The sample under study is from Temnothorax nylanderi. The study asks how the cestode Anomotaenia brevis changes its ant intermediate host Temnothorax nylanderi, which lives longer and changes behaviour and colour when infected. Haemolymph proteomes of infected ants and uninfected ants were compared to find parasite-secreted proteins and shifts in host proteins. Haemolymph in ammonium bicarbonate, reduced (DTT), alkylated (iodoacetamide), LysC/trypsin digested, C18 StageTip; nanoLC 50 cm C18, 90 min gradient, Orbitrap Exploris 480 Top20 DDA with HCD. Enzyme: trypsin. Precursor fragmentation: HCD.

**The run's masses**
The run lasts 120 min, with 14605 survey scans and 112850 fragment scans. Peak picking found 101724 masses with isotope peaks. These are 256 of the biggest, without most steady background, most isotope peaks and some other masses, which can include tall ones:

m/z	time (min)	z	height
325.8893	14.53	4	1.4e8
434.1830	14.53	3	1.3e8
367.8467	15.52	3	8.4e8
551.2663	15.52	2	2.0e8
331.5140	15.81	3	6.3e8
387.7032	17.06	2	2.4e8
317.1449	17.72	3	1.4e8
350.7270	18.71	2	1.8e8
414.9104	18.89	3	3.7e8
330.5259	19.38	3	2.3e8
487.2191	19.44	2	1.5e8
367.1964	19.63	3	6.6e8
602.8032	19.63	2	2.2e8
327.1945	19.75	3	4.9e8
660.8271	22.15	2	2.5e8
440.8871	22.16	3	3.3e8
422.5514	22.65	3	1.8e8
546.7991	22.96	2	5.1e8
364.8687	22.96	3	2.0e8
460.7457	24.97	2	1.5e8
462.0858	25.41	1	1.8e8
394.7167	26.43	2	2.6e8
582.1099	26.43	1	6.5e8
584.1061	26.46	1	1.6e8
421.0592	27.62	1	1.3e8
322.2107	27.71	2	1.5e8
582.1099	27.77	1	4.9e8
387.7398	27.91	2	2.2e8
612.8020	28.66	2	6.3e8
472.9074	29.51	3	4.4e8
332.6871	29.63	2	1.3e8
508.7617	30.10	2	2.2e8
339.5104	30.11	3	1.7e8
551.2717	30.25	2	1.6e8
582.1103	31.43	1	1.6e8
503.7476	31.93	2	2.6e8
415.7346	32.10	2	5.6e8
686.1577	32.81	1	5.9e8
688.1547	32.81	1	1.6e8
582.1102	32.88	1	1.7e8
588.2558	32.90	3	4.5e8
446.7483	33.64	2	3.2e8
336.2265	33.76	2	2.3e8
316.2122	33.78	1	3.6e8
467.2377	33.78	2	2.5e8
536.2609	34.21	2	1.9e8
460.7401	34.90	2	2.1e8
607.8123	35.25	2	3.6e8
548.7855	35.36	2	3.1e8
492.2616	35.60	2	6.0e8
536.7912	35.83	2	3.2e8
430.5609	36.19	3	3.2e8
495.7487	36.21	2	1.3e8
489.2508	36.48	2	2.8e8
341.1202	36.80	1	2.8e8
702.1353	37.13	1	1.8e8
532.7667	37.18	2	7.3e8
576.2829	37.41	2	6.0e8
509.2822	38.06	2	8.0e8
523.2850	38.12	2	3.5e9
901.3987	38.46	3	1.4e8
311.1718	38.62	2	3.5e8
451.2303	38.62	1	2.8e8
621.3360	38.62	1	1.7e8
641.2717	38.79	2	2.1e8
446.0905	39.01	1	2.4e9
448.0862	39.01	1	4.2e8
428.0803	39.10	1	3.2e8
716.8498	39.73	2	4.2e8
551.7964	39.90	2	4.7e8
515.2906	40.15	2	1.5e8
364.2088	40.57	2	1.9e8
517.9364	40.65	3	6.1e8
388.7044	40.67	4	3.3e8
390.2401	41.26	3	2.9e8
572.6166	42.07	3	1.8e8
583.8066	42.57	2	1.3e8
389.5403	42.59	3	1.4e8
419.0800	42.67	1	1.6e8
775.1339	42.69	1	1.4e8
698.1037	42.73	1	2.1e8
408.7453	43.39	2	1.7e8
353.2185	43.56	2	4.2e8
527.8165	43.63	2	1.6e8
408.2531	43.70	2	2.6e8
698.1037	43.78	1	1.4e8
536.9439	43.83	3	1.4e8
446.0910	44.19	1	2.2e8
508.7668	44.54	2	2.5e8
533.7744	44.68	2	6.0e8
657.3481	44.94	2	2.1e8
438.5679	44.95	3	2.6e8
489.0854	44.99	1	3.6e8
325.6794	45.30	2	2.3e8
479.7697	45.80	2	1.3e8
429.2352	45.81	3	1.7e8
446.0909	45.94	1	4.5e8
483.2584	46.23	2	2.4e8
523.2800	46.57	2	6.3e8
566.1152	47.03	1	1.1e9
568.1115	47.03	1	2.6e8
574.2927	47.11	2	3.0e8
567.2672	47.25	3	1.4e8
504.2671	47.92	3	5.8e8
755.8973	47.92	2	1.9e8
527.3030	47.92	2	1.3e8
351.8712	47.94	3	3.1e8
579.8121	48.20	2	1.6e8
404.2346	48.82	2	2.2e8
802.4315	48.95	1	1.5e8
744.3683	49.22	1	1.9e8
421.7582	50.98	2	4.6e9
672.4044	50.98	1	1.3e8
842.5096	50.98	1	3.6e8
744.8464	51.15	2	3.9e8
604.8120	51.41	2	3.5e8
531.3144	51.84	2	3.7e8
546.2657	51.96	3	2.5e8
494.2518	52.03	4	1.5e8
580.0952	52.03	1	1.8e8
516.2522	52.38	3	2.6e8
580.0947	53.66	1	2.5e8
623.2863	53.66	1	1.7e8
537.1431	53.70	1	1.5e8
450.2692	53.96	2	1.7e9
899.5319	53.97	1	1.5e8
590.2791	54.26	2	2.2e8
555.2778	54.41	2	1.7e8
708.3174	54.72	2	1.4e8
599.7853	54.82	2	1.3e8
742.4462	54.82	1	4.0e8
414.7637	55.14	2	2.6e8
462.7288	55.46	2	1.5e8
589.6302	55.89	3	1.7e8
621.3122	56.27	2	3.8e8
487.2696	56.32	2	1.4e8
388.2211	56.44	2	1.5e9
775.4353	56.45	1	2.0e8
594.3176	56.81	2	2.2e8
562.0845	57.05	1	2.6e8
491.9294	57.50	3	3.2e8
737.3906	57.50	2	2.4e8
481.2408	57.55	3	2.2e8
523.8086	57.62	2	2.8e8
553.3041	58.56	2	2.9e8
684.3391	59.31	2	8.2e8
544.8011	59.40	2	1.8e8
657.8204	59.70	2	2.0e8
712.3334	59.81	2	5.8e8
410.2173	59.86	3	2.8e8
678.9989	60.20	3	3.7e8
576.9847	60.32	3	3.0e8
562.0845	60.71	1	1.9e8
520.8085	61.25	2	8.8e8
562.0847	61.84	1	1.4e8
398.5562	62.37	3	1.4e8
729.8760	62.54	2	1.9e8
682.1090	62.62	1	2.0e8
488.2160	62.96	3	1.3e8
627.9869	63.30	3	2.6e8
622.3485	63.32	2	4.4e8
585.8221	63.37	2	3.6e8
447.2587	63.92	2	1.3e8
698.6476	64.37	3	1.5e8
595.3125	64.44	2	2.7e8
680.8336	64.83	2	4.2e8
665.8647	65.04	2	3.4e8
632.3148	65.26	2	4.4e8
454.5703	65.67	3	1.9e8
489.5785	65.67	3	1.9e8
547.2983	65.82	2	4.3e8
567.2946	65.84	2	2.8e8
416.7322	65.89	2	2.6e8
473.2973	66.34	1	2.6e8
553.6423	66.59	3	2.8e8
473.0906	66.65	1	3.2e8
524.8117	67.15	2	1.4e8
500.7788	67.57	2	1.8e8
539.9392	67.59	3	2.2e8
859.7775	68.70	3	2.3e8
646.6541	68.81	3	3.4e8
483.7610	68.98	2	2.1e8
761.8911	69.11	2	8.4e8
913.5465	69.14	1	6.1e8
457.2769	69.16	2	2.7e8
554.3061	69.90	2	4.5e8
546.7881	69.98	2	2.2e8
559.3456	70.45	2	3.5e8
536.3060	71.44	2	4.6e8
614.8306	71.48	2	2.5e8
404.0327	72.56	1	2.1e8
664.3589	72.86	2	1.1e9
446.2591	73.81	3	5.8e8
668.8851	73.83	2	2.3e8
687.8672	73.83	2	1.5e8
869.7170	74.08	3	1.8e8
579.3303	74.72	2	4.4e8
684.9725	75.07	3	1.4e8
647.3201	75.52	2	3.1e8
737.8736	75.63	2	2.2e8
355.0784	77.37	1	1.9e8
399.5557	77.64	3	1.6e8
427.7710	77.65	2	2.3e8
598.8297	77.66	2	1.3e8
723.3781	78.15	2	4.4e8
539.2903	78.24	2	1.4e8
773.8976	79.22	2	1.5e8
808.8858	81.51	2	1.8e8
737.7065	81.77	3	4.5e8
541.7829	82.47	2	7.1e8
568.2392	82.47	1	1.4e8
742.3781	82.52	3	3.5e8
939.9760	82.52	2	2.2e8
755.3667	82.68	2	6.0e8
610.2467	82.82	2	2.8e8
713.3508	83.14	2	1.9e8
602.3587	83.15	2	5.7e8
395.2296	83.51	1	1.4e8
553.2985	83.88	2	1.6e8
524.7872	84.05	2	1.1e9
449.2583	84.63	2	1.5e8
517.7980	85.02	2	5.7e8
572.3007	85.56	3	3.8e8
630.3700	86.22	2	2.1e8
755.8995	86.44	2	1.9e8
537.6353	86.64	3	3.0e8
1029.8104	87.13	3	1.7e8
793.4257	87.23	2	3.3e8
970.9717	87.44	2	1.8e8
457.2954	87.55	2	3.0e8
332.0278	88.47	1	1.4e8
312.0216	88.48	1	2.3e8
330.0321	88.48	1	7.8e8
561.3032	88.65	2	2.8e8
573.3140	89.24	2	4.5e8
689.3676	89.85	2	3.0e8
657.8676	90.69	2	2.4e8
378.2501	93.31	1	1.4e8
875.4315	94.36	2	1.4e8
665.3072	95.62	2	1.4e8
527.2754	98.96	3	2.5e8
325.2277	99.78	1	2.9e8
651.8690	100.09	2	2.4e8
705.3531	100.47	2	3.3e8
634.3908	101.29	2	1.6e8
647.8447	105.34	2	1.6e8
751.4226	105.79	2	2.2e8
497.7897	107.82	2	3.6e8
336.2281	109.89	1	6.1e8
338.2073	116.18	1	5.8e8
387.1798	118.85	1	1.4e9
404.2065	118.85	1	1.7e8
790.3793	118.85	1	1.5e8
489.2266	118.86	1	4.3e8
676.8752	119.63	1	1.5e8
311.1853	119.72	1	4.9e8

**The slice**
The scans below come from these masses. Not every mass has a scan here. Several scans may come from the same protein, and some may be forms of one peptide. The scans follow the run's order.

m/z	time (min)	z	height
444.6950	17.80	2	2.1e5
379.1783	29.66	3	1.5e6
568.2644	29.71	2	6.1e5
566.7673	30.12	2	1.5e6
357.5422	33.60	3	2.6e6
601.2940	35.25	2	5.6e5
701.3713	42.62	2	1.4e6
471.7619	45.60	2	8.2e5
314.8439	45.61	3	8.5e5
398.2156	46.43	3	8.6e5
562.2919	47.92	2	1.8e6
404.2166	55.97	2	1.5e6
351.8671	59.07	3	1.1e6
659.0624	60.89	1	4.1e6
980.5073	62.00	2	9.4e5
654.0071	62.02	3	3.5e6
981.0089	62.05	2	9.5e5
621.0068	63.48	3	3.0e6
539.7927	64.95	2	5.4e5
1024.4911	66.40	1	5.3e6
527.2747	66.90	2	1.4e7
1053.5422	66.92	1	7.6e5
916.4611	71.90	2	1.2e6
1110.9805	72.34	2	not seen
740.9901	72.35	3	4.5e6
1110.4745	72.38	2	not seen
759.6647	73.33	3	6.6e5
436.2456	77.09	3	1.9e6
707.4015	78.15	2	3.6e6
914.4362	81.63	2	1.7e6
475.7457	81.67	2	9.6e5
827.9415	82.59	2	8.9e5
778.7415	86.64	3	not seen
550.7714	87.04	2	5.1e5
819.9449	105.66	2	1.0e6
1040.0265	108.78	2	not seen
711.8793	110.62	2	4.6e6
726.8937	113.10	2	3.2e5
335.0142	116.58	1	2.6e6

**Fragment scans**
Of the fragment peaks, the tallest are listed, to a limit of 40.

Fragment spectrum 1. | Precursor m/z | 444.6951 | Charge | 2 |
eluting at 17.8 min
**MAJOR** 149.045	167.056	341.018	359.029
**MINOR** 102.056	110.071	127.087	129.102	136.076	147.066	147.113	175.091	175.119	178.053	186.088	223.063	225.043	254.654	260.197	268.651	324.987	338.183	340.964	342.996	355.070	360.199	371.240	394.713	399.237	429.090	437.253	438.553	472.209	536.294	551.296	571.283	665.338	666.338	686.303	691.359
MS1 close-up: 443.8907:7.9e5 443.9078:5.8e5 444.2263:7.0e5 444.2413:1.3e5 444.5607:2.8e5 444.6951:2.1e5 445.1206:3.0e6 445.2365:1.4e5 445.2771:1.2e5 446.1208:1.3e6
Top candidate: AMDVC[+57.0215]HR (highly likely, 90%)
Peak assignments: 110.071 = imm. H; 175.091 = a2; 175.119 = y1; 472.209 = y3; 571.283 = y4; 686.303 = y5

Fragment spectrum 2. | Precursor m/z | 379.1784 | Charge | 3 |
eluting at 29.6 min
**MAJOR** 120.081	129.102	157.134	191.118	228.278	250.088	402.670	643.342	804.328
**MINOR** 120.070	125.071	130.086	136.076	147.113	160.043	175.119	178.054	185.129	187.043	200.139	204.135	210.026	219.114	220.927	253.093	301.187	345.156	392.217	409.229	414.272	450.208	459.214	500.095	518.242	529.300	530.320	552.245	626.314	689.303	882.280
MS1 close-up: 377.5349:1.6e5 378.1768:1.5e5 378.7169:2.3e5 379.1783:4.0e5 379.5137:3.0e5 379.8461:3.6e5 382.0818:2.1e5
Top candidate: FAIDHC[+57.0215]TSGK (almost certain, 99%)
Peak assignments: 120.081 = imm. F; 129.102 = y1-H2O; 130.086 = y1-NH3; 147.113 = y1; 157.134 = internal AI-CO; 185.129 = internal AI; 191.118 = a2; 204.135 = y2; 219.114 = b2; 253.093 = internal DH; 345.156 = y6++; 392.217 = y4; 402.670 = y7++; 450.208 = y8-H2O++; 459.214 = y8++; 552.245 = y5; 689.303 = y6; 804.328 = y7

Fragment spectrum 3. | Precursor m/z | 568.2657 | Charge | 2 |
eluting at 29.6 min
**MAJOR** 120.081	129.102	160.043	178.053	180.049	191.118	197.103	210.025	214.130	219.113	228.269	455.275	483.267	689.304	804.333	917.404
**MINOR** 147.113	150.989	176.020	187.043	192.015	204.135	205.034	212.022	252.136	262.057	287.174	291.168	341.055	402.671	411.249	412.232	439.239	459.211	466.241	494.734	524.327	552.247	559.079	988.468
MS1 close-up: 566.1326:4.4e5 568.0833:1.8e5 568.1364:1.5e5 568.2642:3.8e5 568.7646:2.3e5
The same neutral mass as scan 2, at another charge and at about the same time. Shared peaks include scan 2's b2, y1, y2, y5, y6, y7, y7++ and y8++.
Top candidate: FAIDHC[+57.0215]TSGK (almost certain, 99%)
Peak assignments: 120.081 = imm. F; 129.102 = y1-H2O; 147.113 = y1; 191.118 = a2; 204.135 = y2; 219.113 = b2; 291.168 = y3; 402.671 = y7++; 459.211 = y8++; 494.734 = y9++; 552.247 = y5; 689.304 = y6; 804.333 = y7; 917.404 = y8; 988.468 = y9

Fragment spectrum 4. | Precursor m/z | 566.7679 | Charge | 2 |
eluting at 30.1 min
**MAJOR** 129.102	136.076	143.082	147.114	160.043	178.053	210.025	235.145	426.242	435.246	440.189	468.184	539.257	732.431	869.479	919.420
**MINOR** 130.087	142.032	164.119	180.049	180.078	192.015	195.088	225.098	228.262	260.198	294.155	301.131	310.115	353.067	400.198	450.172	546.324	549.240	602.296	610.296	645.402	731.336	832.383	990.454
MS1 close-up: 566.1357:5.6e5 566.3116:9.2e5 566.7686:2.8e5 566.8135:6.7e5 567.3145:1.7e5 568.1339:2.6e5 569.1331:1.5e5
Top candidate: AAASTEYYTR (highly likely, 90%)
Peak assignments: 136.076 = imm. Y; 143.082 = b2; 602.296 = y4; 731.336 = y5; 832.383 = y6; 919.420 = y7; 990.454 = y8

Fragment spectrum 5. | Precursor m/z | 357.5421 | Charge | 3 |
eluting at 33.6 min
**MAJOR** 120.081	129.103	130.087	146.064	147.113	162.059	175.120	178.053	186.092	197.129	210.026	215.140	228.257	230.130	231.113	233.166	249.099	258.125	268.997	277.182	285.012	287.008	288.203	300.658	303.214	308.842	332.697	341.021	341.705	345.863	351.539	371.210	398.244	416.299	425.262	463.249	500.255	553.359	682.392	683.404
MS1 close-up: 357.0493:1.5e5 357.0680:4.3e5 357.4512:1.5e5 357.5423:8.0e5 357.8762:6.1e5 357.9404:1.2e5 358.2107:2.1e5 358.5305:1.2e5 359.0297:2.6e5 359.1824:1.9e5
Top candidate: QFLEHLRK (almost certain, 99%)
Peak assignments: 120.081 = imm. F; 129.103 = y1-H2O; 130.087 = y1-NH3; 147.113 = y1; 258.125 = b2-H2O; 277.182 = y4++; 303.214 = y2; 332.697 = y5-H2O++; 341.705 = y5++; 351.539 = parent-H2O+++; 371.210 = b3-H2O; 398.244 = y6++; 416.299 = y3; 500.255 = b4-H2O; 553.359 = y4; 682.392 = y5

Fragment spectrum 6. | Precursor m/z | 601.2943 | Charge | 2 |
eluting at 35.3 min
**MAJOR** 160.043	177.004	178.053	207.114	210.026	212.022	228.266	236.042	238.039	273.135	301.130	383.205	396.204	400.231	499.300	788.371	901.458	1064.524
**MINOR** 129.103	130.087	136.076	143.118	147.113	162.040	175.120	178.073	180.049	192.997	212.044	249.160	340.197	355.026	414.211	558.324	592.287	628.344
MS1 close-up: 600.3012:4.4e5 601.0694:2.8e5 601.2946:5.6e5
Top candidate: HYIC[+57.0215]EVPAGR (almost certain, 99%)
Peak assignments: 136.076 = imm. Y; 175.120 = y1; 273.135 = a2; 301.130 = b2; 383.205 = y4-NH3; 396.204 = b3-H2O; 400.231 = y4; 414.211 = b3; 499.300 = y5; 592.287 = parent-H2O++; 628.344 = y6; 788.371 = y7; 901.458 = y8; 1064.524 = y9

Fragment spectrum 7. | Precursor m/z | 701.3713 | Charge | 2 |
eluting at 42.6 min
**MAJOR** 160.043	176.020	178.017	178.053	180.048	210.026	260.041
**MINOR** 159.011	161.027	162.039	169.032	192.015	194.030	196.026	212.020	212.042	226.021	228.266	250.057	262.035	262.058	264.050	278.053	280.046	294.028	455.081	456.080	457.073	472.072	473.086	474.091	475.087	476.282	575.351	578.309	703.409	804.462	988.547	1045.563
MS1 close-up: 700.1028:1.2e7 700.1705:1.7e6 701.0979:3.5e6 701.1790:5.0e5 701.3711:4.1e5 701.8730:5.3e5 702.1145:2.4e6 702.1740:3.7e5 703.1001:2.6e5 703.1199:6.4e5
Top candidate: LDQGPSTQVTVTR (highly likely, 90%)
Peak assignments: 476.282 = y4; 575.351 = y5; 578.309 = y11-H2O++; 703.409 = y6; 804.462 = y7; 988.547 = y9; 1045.563 = y10

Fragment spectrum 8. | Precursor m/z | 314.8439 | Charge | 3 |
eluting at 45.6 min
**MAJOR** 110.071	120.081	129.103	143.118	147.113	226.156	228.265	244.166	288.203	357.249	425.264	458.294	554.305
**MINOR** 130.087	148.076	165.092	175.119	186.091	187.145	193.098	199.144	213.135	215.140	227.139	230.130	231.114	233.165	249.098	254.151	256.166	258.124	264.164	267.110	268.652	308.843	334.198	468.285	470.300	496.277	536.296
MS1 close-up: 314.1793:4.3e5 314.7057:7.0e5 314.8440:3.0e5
Compared with scan 5, this peptide measures about 128.09 Da lighter. Shifted by that mass, divided by the ion's charge: scan 5's y2 to 175.119 (y1 here), y3 to 288.203 (y2 here), y4 to 425.264 (y3 here), y4++ to 213.135 (y3++ here), y5 to 554.305 (y4 here).
Top candidate: QFLEHLR (almost certain, 98%)
Peak assignments: 110.071 = imm. H; 120.081 = imm. F; 175.119 = y1; 213.135 = y3++; 258.124 = b2-H2O; 268.652 = y4-H2O++; 288.203 = y2; 308.843 = parent-H2O+++; 334.198 = y5++; 425.264 = y3; 536.296 = y4-H2O; 554.305 = y4

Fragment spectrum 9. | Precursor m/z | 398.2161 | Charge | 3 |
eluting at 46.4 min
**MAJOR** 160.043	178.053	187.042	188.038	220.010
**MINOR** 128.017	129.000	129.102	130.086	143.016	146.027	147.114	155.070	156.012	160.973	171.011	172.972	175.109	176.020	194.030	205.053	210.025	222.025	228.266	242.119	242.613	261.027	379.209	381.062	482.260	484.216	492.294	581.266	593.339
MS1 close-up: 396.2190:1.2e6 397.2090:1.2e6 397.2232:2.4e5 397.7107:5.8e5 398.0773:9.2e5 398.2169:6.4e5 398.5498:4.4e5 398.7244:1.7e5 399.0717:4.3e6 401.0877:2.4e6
Top candidate: QTRDPLTSFK (about even, 60%)
Peak assignments: 129.102 = y1-H2O; 130.086 = y1-NH3; 147.114 = y1; 242.119 = b4-H2O++; 242.613 = b4-NH3++; 482.260 = y4; 484.216 = b4-NH3; 581.266 = b5-NH3

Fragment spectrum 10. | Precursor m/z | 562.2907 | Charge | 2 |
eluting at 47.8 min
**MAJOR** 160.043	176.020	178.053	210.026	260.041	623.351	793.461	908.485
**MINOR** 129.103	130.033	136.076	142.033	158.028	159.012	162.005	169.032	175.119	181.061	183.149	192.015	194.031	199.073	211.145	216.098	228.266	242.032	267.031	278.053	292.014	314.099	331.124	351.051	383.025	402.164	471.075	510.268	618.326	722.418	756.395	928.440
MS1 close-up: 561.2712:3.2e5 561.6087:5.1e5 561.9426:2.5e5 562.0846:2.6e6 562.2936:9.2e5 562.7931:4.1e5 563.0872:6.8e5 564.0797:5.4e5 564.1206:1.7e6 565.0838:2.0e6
Top candidate: SQDAVITAYR (almost certain, 99%)
Peak assignments: 136.076 = imm. Y; 175.119 = y1; 199.073 = b2-NH3; 216.098 = b2; 314.099 = b3-NH3; 331.124 = b3; 402.164 = b4; 510.268 = y4; 623.351 = y5; 722.418 = y6; 793.461 = y7; 908.485 = y8

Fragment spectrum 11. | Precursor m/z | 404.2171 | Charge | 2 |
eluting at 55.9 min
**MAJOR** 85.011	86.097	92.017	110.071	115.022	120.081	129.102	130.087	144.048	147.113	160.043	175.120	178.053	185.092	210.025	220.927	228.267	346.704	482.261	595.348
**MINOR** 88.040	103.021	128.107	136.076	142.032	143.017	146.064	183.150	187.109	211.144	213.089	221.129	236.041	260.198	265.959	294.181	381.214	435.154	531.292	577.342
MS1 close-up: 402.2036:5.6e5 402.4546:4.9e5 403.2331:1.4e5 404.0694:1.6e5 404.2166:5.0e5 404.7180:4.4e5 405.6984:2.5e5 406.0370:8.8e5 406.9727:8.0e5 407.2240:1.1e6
Top candidate: DPLTSFK (almost certain, 99%)
Peak assignments: 86.097 = imm. L/I; 88.040 = a1; 120.081 = imm. F; 129.102 = y1-H2O; 130.087 = y1-NH3; 147.113 = y1; 183.150 = internal PL-CO; 185.092 = a2; 211.144 = internal PL; 213.089 = b2; 294.181 = y2; 346.704 = y6++; 381.214 = y3; 482.261 = y4; 577.342 = y5-H2O; 595.348 = y5

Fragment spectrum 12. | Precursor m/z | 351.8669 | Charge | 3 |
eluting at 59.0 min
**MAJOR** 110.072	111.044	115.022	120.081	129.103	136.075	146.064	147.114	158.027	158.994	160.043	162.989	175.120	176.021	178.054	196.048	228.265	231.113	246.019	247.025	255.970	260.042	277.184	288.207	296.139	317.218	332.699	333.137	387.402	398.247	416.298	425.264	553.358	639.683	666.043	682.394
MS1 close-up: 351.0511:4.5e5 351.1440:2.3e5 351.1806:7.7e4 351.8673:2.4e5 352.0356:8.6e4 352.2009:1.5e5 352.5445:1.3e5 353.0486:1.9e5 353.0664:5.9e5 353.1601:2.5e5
Compared with scan 5, the neutral mass is about 17.03 Da lighter. The peaks in common include scan 5's y1, y3, y4, y4++, y5 and y6++.
Top candidate: [-17.0265]-QFLEHLRK (almost certain, 98%)
Peak assignments: 110.072 = imm. H; 120.081 = imm. F; 129.103 = y1-H2O; 147.114 = y1; 231.113 = a2; 277.184 = y4++; 332.699 = y5-H2O++; 398.247 = y6++; 416.298 = y3; 553.358 = y4; 682.394 = y5

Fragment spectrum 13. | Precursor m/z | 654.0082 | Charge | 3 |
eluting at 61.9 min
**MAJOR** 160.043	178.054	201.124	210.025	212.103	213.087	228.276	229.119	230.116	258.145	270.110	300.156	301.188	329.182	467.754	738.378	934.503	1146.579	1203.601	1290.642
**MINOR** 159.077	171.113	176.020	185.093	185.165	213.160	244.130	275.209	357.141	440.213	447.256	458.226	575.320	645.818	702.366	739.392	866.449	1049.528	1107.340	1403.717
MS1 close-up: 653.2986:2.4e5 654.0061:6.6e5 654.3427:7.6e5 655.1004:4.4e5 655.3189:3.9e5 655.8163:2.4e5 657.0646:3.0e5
Top candidate: VEASAVLSGPDPVYQGDKK (almost certain, 99%)
Peak assignments: 159.077 = internal AS; 171.113 = internal AV; 185.093 = internal PD-CO; 185.165 = internal VL-CO; 201.124 = a2; 213.087 = internal PD; 213.160 = internal VL; 229.119 = b2; 244.130 = internal DK; 258.145 = internal SAV; 270.110 = internal GPD; 275.209 = y2; 300.156 = b3; 329.182 = internal ASAV; 357.141 = internal SGPD; 440.213 = b5-H2O; 447.256 = y4; 458.226 = b5; 467.754 = y8++; 575.320 = y5; 645.818 = y12++; 702.366 = y13++; 738.378 = y6; 739.392 = b8-H2O; 866.449 = y17++; 934.503 = y8; 1049.528 = y9; 1146.579 = y10; 1203.601 = y11; 1290.642 = y12; 1403.717 = y13

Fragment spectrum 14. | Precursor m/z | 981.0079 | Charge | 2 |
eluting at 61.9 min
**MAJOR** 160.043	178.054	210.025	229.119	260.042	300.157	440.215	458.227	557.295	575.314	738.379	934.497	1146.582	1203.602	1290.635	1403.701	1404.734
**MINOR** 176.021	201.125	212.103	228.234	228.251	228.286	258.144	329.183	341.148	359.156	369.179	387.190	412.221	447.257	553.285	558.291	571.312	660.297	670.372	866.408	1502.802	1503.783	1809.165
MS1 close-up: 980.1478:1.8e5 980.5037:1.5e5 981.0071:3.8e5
Top candidate: VEASAVLSGPDPVYQGDKK at M+1 (almost certain, 99%)
Peak assignments: 201.125 = a2; 229.119 = b2; 258.144 = internal SAV; 300.157 = b3; 329.183 = internal ASAV; 359.156 = internal EASA; 369.179 = b4-H2O; 387.190 = b4; 440.215 = b5-H2O; 447.257 = y4; 458.227 = b5; 557.295 = b6; 558.291 = y5-NH3; 575.314 = y5; 660.297 = internal PVYQGD; 670.372 = b7; 738.379 = y6; 934.497 = y8; 1146.582 = y10; 1203.602 = y11; 1290.635 = y12; 1502.802 = y14

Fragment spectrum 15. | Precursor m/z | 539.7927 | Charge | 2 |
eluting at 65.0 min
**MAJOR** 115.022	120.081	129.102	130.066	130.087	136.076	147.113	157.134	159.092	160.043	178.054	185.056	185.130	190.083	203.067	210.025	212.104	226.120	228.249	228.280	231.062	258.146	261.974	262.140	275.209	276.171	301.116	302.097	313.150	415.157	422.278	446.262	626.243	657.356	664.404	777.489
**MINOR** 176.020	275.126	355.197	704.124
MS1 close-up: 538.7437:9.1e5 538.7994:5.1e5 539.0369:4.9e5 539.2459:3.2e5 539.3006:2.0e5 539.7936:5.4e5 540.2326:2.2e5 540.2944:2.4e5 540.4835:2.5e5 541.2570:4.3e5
Top candidate: DDAIELFKK (almost certain, 99%)
Peak assignments: 120.081 = imm. F; 129.102 = y1-H2O; 130.087 = y1-NH3; 147.113 = y1; 203.067 = a2; 231.062 = b2; 275.209 = y2; 302.097 = b3; 422.278 = y3; 664.404 = y5; 777.489 = y6

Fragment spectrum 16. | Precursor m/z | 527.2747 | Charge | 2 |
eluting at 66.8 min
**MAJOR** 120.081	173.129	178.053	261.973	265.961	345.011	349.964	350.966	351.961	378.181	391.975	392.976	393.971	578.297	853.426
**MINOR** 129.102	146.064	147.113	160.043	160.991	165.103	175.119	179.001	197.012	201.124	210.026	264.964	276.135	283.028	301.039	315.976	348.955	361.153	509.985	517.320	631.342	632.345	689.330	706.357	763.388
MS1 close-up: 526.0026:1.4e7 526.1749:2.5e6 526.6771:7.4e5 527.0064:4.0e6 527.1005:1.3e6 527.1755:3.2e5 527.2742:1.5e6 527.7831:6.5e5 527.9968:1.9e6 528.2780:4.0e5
Top candidate: SIFQSIC[+57.0215]AK (almost certain, 99%)
Peak assignments: 120.081 = imm. F; 129.102 = y1-H2O; 147.113 = y1; 173.129 = a2; 201.124 = b2; 361.153 = y3-NH3; 378.181 = y3; 578.297 = y5; 689.330 = y6-NH3; 706.357 = y6; 853.426 = y7

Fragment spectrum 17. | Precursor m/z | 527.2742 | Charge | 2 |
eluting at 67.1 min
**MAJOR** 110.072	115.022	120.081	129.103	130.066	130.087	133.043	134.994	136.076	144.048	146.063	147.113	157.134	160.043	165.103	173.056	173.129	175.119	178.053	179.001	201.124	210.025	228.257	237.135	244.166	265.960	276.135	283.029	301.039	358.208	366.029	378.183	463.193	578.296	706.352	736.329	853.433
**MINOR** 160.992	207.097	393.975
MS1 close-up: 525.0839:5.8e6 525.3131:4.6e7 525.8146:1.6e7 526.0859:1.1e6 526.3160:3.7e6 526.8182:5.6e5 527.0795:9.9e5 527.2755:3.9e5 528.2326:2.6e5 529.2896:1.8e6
Same precursor as scan 16 and at about the same time. Recurring here: scan 16's b2, y1, y3, y5, y6 and y7.
Top candidate: SIFQSIC[+57.0215]AK (almost certain, 98%)
Peak assignments: 120.081 = imm. F; 129.103 = y1-H2O; 130.087 = y1-NH3; 133.043 = imm. C(cam); 147.113 = y1; 173.129 = a2; 201.124 = b2; 378.183 = y3; 578.296 = y5; 706.352 = y6; 853.433 = y7

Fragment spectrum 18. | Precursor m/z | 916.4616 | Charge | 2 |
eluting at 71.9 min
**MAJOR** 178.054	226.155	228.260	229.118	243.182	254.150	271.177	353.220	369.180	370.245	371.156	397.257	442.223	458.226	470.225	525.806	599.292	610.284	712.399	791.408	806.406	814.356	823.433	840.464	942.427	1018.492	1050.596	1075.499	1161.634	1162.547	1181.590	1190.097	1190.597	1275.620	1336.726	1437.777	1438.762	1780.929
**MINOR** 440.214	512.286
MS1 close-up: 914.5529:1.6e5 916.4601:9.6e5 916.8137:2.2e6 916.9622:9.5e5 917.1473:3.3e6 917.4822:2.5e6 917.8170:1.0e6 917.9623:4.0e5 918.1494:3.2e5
Against scan 13, this peptide measures about 128.09 Da lighter. Recurring here: that scan's b2 and b5. Shifted by that mass: that scan's y6 to 610.284 (y5 here), y8 to 806.406 (y7 here), y10 to 1018.492 (y9 here), y11 to 1075.499 (y10 here), y12 to 1162.547 (y11 here).
Top candidate: VEASAVLSGPDPVYQGDK (highly likely, 90%)
Peak assignments: 229.118 = b2; 369.180 = b4-H2O; 440.214 = b5-H2O; 458.226 = b5; 610.284 = y5; 806.406 = y7; 1018.492 = y9; 1075.499 = y10; 1162.547 = y11; 1275.620 = y12

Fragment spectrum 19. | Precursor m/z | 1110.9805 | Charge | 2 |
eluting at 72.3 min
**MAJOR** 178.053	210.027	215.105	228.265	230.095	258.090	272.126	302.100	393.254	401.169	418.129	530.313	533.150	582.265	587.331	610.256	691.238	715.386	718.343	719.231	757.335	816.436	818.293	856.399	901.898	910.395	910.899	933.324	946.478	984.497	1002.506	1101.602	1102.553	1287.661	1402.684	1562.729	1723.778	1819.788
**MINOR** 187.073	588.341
Top candidate: VDGEPC[+57.0215]C[+57.0215]DWVGETGAGHFVK at M+1 (almost certain, 99%)
Peak assignments: 187.073 = internal GE; 215.105 = b2; 230.095 = internal PC[+57.0215]-CO; 258.090 = internal PC[+57.0215]; 272.126 = b3; 302.100 = internal DGE; 393.254 = y3; 401.169 = b4; 530.313 = y4; 533.150 = internal PC[+57.0215]C[+57.0215]D; 587.331 = y5; 715.386 = y7; 719.231 = internal PC[+57.0215]C[+57.0215]DW; 816.436 = y8; 818.293 = b7; 901.898 = y16-NH3++; 910.395 = y16++; 910.899 = y16++ M+1; 933.324 = b8; 984.497 = y10-H2O; 1002.506 = y10; 1287.661 = y12; 1402.684 = y13; 1562.729 = y14; 1819.788 = y16

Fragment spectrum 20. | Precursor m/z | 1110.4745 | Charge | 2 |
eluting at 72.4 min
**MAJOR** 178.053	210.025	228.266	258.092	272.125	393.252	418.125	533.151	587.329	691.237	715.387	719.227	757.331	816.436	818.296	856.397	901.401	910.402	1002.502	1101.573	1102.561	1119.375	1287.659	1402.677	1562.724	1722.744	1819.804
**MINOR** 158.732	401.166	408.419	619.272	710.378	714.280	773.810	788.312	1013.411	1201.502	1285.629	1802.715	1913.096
Top candidate: VDGEPC[+57.0215]C[+57.0215]DWVGETGAGHFVK (almost certain, 99%)
Peak assignments: 258.092 = internal PC[+57.0215]; 272.125 = b3; 393.252 = y3; 401.166 = b4; 418.125 = internal PC[+57.0215]C[+57.0215]; 533.151 = internal PC[+57.0215]C[+57.0215]D; 587.329 = y5; 715.387 = y7; 719.227 = internal PC[+57.0215]C[+57.0215]DW; 816.436 = y8; 818.296 = b7; 901.401 = y16-H2O++; 910.402 = y16++; 1002.502 = y10; 1101.573 = y11; 1119.375 = b9; 1287.659 = y12; 1402.677 = y13; 1562.724 = y14; 1722.744 = y15; 1819.804 = y16

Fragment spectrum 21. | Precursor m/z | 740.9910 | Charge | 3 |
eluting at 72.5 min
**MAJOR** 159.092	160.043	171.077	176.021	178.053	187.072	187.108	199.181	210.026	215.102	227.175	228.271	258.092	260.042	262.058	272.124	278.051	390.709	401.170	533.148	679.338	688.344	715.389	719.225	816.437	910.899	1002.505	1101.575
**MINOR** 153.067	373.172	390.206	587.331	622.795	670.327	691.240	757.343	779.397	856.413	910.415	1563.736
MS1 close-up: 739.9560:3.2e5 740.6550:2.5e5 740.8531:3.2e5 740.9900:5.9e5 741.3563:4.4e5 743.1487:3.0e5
Top candidate: VDGEPC[+57.0215]C[+57.0215]DWVGETGAGHFVK at M+1 (highly likely, 90%)
Peak assignments: 159.092 = imm. W; 187.108 = a2; 215.102 = b2; 272.124 = b3; 373.172 = a4; 401.170 = b4; 533.148 = internal PC[+57.0215]C[+57.0215]D; 587.331 = y5; 715.389 = y7; 719.225 = internal PC[+57.0215]C[+57.0215]DW; 816.437 = y8; 910.415 = y16++; 1002.505 = y10; 1101.575 = y11

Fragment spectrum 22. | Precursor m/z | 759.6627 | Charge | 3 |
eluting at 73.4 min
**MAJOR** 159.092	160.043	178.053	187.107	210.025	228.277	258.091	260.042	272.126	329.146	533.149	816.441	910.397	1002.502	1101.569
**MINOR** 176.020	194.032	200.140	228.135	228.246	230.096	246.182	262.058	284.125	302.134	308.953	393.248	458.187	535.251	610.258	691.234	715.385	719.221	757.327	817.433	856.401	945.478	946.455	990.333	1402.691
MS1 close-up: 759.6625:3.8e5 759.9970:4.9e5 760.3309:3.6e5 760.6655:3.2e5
Against scan 20, the neutral mass is about 57.03 Da heavier. Recurring here: scan 20's y3, y7, y8, y10, y11, y13 and y16++. Moved by the same mass: that scan's b4 to 458.187.
Top candidate: [+57.0215]-VDGEPC[+57.0215]C[+57.0215]DWVGETGAGHFVK (more likely than not, 65%); VD[+57.0215]GEPC[+57.0215]C[+57.0215]DWVGETGAGHFVK (less likely, 5%)
Same sequence; the site is what is uncertain.
Peak assignments (top candidate): 159.092 = imm. W; 246.182 = y2; 272.126 = b2; 284.125 = internal GEP; 329.146 = b3; 393.248 = y3; 458.187 = b4; 533.149 = internal PC[+57.0215]C[+57.0215]D; 715.385 = y7; 816.441 = y8; 910.397 = y16++; 945.478 = y9; 990.333 = b8; 1002.502 = y10; 1101.569 = y11; 1402.691 = y13

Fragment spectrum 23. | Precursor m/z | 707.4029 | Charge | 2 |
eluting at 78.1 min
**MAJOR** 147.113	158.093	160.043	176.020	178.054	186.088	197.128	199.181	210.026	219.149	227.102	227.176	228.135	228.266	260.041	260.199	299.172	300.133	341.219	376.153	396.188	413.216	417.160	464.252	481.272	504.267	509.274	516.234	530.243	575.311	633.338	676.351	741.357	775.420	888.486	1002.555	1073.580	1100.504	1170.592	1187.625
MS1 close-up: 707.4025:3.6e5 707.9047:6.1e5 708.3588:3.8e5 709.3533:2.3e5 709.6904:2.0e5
Top candidate: ILNANLVTADEIK (almost certain, 99%)
Peak assignments: 147.113 = y1; 158.093 = internal NA-CO; 186.088 = internal NA; 199.181 = a2; 227.176 = b2; 228.135 = internal LN; 260.199 = y2; 299.172 = internal LNA; 300.133 = internal NAN; 341.219 = b3; 413.216 = internal LNAN; 417.160 = internal TADE; 504.267 = y4; 509.274 = b5-NH3; 575.311 = y5; 676.351 = y6; 775.420 = y7; 1002.555 = y9; 1073.580 = y10; 1170.592 = y11-NH3; 1187.625 = y11

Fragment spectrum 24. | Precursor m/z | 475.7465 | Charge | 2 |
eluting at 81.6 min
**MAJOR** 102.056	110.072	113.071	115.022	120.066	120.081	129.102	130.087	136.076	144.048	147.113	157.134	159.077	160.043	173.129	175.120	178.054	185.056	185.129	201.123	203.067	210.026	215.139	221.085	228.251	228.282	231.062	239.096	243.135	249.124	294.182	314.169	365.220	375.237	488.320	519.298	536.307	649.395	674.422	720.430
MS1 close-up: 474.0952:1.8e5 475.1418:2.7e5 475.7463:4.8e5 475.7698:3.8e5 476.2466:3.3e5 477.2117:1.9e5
Relative to scan 15, the neutral mass is about 128.09 Da lighter. Shared peaks include scan 15's b2 and y1. Moved by the same mass: scan 15's y3 to 294.182 (y2 here), y5 to 536.307 (y4 here), y6 to 649.395 (y5 here).
Top candidate: DDAIELFK (almost certain, 99%)
Peak assignments: 102.056 = imm. E; 120.081 = imm. F; 129.102 = y1-H2O; 130.087 = y1-NH3; 147.113 = y1; 203.067 = a2; 231.062 = b2; 294.182 = y2; 536.307 = y4; 649.395 = y5; 720.430 = y6

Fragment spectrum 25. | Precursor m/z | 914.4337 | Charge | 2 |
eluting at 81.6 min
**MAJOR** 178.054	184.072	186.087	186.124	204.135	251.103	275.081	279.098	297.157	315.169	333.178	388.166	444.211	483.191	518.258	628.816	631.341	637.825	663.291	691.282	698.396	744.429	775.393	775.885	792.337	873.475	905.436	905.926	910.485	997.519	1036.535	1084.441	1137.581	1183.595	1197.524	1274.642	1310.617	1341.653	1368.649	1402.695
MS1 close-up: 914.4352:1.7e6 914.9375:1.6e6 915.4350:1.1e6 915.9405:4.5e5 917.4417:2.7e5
Top candidate: DYFGAHTYELLGQEGK (almost certain, 99%)
Peak assignments: 186.087 = internal GQ; 186.124 = y2-H2O; 204.135 = y2; 251.103 = a2; 279.098 = b2; 315.169 = y3-H2O; 333.178 = y3; 444.211 = y4-NH3; 483.191 = b4; 518.258 = y5; 628.816 = y11-H2O++; 631.341 = y6; 637.825 = y11++; 663.291 = a6; 691.282 = b6; 744.429 = y7; 775.393 = y14++; 792.337 = b7; 873.475 = y8; 905.436 = parent-H2O++; 905.926 = parent-NH3++; 1036.535 = y9; 1084.441 = b9; 1137.581 = y10; 1197.524 = b10; 1274.642 = y11; 1310.617 = b11; 1402.695 = y13

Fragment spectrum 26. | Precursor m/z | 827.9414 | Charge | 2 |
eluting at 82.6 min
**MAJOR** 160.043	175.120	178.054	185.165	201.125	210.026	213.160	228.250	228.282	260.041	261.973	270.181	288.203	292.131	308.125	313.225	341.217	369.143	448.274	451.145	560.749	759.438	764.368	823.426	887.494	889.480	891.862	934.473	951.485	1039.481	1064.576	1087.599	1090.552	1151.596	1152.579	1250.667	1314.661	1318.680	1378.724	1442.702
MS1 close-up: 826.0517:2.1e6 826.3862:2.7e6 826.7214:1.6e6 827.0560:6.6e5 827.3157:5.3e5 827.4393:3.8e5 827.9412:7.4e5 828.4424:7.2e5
Top candidate: VIGAYSLQEM[+15.9949]VSTLK (almost certain, 99%)
Peak assignments: 185.165 = a2; 213.160 = b2; 270.181 = b3; 292.131 = internal GAY; 313.225 = a4; 341.217 = b4; 448.274 = y4; 823.426 = y7; 934.473 = y8-NH3; 951.485 = y8; 1064.576 = y9; 1087.599 = y10-CH4SO; 1151.596 = y10; 1250.667 = y11-CH4SO; 1314.661 = y11; 1378.724 = y13-CH4SO; 1442.702 = y13

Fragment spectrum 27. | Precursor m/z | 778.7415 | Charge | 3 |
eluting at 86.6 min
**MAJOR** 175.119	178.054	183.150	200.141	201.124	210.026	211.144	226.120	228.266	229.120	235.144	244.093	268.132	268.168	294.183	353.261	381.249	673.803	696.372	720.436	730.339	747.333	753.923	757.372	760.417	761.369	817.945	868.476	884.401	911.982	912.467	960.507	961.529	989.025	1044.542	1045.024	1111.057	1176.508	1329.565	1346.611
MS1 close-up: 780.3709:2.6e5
Top candidate: LDQGPSTQVTVTRDDAIELFK at M+1 (highly likely, 90%)
Peak assignments: 201.124 = a2; 229.120 = b2; 294.183 = y2; 720.436 = y6; 753.923 = y13++; 817.945 = y14++; 868.476 = y15++; 911.982 = y16++; 960.507 = y17++; 989.025 = y18++; 1044.542 = y19-NH3++

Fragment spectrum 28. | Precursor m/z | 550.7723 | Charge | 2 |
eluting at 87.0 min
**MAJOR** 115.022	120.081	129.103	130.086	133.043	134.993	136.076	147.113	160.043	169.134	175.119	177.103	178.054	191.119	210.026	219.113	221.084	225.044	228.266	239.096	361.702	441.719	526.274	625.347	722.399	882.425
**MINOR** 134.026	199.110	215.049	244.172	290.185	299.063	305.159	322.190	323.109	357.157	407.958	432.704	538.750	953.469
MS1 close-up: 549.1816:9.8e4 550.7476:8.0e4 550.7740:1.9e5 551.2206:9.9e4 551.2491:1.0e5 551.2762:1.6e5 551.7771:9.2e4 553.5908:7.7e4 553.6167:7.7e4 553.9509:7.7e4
Top candidate: FAC[+57.0215]PVGFFR (almost certain, 99%)
Peak assignments: 120.081 = imm. F; 133.043 = imm. C(cam); 175.119 = y1; 191.119 = a2; 219.113 = b2; 305.159 = y2-NH3; 322.190 = y2; 357.157 = internal C[+57.0215]PV; 361.702 = y6++; 441.719 = y7++; 526.274 = y4; 625.347 = y5; 722.399 = y6; 882.425 = y7; 953.469 = y8

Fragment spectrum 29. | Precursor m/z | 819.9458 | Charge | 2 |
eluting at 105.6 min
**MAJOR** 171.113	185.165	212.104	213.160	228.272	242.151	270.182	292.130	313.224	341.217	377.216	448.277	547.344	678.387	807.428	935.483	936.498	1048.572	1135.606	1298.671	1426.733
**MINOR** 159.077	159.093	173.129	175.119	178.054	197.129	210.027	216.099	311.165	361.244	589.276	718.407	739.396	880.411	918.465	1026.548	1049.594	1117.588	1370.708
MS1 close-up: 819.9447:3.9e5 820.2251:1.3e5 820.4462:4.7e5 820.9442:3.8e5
Compared with scan 26, this peptide measures about 15.99 Da lighter. Shared peaks include that scan's b2, b3, b4 and y4. Shifted by that mass: scan 26's y7 to 807.428, y8 to 935.483, y9 to 1048.572, y10 to 1135.606, y11 to 1298.671.
Top candidate: VIGAYSLQEMVSTLK (almost certain, 99%)
Peak assignments: 171.113 = internal IG; 185.165 = a2; 213.160 = b2; 242.151 = internal LQ; 270.182 = b3; 292.130 = internal GAY; 313.224 = a4; 341.217 = b4; 361.244 = y3; 448.277 = y4; 547.344 = y5; 678.387 = y6; 807.428 = y7; 918.465 = y8-NH3; 935.483 = y8; 1048.572 = y9; 1117.588 = y10-H2O; 1135.606 = y10; 1298.671 = y11; 1426.733 = y13

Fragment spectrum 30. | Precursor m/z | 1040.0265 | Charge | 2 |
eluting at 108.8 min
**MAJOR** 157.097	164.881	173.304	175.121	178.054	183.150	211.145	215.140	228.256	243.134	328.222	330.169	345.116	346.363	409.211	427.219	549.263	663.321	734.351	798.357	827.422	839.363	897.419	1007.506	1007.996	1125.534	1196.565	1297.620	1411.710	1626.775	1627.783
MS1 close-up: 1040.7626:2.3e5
Top candidate: EIPLSELTADIYANC[+57.0215]LEK (almost certain, 99%)
Peak assignments: 215.140 = a2; 243.134 = b2; 330.169 = internal LSE; 427.219 = internal PLSE; 549.263 = y4; 663.321 = y5; 734.351 = y6; 897.419 = y7; 1125.534 = y9; 1196.565 = y10; 1297.620 = y11; 1626.775 = y14; 1627.783 = y14 M+1

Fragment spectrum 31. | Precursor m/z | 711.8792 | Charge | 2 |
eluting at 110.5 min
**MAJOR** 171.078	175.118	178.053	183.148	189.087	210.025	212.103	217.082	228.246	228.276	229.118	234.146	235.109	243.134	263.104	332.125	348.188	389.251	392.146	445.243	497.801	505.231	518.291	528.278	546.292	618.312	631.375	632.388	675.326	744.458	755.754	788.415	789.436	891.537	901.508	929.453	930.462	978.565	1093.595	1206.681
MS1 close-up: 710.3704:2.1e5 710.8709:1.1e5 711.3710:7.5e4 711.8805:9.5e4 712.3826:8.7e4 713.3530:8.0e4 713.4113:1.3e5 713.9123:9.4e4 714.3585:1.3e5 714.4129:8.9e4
Top candidate: SELDSFLIEITR (almost certain, 99%)
Peak assignments: 175.118 = y1; 189.087 = a2; 217.082 = b2; 389.251 = y3; 518.291 = y4; 631.375 = y5; 744.458 = y6; 891.537 = y7; 978.565 = y8; 1093.595 = y9; 1206.681 = y10

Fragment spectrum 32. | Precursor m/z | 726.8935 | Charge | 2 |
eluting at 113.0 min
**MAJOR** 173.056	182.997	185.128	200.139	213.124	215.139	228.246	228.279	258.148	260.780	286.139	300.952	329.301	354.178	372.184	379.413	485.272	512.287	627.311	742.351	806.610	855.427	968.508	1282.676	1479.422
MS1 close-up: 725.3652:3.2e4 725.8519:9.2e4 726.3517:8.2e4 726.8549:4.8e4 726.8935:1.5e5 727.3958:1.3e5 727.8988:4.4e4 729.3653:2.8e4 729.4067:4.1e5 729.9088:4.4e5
Top candidate: [+57.0215]-LSNLLLDDFFAK (more likely than not, 80%)
Peak assignments: 200.139 = y2-H2O; 258.148 = b2; 354.178 = b3-H2O; 372.184 = b3; 485.272 = b4; 512.287 = y4; 627.311 = y5; 742.351 = y6; 855.427 = y7; 968.508 = y8; 1282.676 = y11

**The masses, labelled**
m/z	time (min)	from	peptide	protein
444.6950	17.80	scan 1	AMDVC[+57.0215]HR	6-phosphogluconate dehydrogenase, decarboxylating (A0A6J1QGY5)
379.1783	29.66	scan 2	FAIDHC[+57.0215]TSGK	Pyruvate dehydrogenase E1 component subunit alpha (A0A6J1PL26)
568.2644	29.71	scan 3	FAIDHC[+57.0215]TSGK	Pyruvate dehydrogenase E1 component subunit alpha (A0A6J1PL26)
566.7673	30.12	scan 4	AAASTEYYTR	Pyruvate dehydrogenase E1 component subunit alpha (A0A6J1PL26)
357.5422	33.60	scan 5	QFLEHLRK	6-phosphogluconate dehydrogenase, decarboxylating (A0A6J1QGY5)
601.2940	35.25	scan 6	HYIC[+57.0215]EVPAGR	C-type lectin domain family 10 member A-like (A0A6J1QVI8)
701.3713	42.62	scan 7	LDQGPSTQVTVTR	Pyruvate dehydrogenase E1 component subunit alpha (A0A6J1PL26)
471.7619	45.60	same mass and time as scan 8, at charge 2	QFLEHLR	6-phosphogluconate dehydrogenase, decarboxylating (A0A6J1QGY5)
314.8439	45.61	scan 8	QFLEHLR	6-phosphogluconate dehydrogenase, decarboxylating (A0A6J1QGY5)
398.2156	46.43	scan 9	QTRDPLTSFK (uncertain)	Pyruvate dehydrogenase E1 component subunit alpha (A0A6J1PL26), if the peptide is right
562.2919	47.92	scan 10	SQDAVITAYR	Pyruvate dehydrogenase E1 component subunit alpha (A0A6J1PL26)
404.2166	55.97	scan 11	DPLTSFK	Pyruvate dehydrogenase E1 component subunit alpha (A0A6J1PL26)
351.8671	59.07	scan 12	[-17.0265]-QFLEHLRK	6-phosphogluconate dehydrogenase, decarboxylating (A0A6J1QGY5)
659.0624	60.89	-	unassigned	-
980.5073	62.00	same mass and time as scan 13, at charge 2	VEASAVLSGPDPVYQGDKK	6-phosphogluconate dehydrogenase, decarboxylating (A0A6J1QGY5)
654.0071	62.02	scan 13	VEASAVLSGPDPVYQGDKK	6-phosphogluconate dehydrogenase, decarboxylating (A0A6J1QGY5)
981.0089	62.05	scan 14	VEASAVLSGPDPVYQGDKK at M+1	6-phosphogluconate dehydrogenase, decarboxylating (A0A6J1QGY5)
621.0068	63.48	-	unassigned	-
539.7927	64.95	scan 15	DDAIELFKK	Pyruvate dehydrogenase E1 component subunit alpha (A0A6J1PL26)
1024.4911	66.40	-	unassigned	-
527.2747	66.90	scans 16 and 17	SIFQSIC[+57.0215]AK	6-phosphogluconate dehydrogenase, decarboxylating (A0A6J1QGY5)
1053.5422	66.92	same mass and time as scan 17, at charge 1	SIFQSIC[+57.0215]AK	6-phosphogluconate dehydrogenase, decarboxylating (A0A6J1QGY5)
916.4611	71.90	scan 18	VEASAVLSGPDPVYQGDK	6-phosphogluconate dehydrogenase, decarboxylating (A0A6J1QGY5)
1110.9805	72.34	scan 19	VDGEPC[+57.0215]C[+57.0215]DWVGETGAGHFVK at M+1	6-phosphogluconate dehydrogenase, decarboxylating (A0A6J1QGY5)
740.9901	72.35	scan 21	VDGEPC[+57.0215]C[+57.0215]DWVGETGAGHFVK at M+1	6-phosphogluconate dehydrogenase, decarboxylating (A0A6J1QGY5)
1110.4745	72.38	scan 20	VDGEPC[+57.0215]C[+57.0215]DWVGETGAGHFVK	6-phosphogluconate dehydrogenase, decarboxylating (A0A6J1QGY5)
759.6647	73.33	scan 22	[+57.0215]-VDGEPC[+57.0215]C[+57.0215]DWVGETGAGHFVK (uncertain)	6-phosphogluconate dehydrogenase, decarboxylating (A0A6J1QGY5), if the peptide is right
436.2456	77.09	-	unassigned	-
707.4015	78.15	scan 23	ILNANLVTADEIK	Pyruvate dehydrogenase E1 component subunit alpha (A0A6J1PL26)
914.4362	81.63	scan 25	DYFGAHTYELLGQEGK	6-phosphogluconate dehydrogenase, decarboxylating (A0A6J1QGY5)
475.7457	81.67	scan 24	DDAIELFK	Pyruvate dehydrogenase E1 component subunit alpha (A0A6J1PL26)
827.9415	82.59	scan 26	VIGAYSLQEM[+15.9949]VSTLK	6-phosphogluconate dehydrogenase, decarboxylating (A0A6J1QGY5)
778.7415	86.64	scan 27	LDQGPSTQVTVTRDDAIELFK at M+1	Pyruvate dehydrogenase E1 component subunit alpha (A0A6J1PL26)
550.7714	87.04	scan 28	FAC[+57.0215]PVGFFR	C-type lectin domain family 10 member A-like (A0A6J1QVI8)
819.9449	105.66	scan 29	VIGAYSLQEMVSTLK	6-phosphogluconate dehydrogenase, decarboxylating (A0A6J1QGY5)
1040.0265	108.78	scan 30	EIPLSELTADIYANC[+57.0215]LEK	Pyruvate dehydrogenase E1 component subunit alpha (A0A6J1PL26)
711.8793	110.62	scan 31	SELDSFLIEITR	6-phosphogluconate dehydrogenase, decarboxylating (A0A6J1QGY5)
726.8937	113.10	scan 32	[+57.0215]-LSNLLLDDFFAK (uncertain)	6-phosphogluconate dehydrogenase, decarboxylating (A0A6J1QGY5), if the peptide is right
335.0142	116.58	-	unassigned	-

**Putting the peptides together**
- Scans 1, 5, 8, 12, 13, 14, 16, 17, 18, 19, 20, 21, 25, 26, 29 and 31: 10 peptides of 6-phosphogluconate dehydrogenase, decarboxylating (LOC112460574, A0A6J1QGY5, Temnothorax curvispinosus). These scans cover residues 54-68, 157-185, 227-238, 298-324, 397-403 and 447-462 of its 482 residues. Scans 22 and 32 may belong here too.
- Scans 2, 3, 4, 7, 10, 11, 15, 23, 24, 27 and 30: 10 peptides of Pyruvate dehydrogenase E1 component subunit alpha (LOC112453367, A0A6J1PL26, Temnothorax curvispinosus). These scans cover residues 51-72, 115-124, 241-250, 273-282, 320-326, 329-341 and 363-380 of its 402 residues. Scan 9 may belong here too.
- Scans 6 and 28: 2 peptides of C-type lectin domain family 10 member A-like (LOC112463012, A0A6J1QVI8, Temnothorax curvispinosus). These scans cover residues 45-53 and 171-180 of its 325 residues.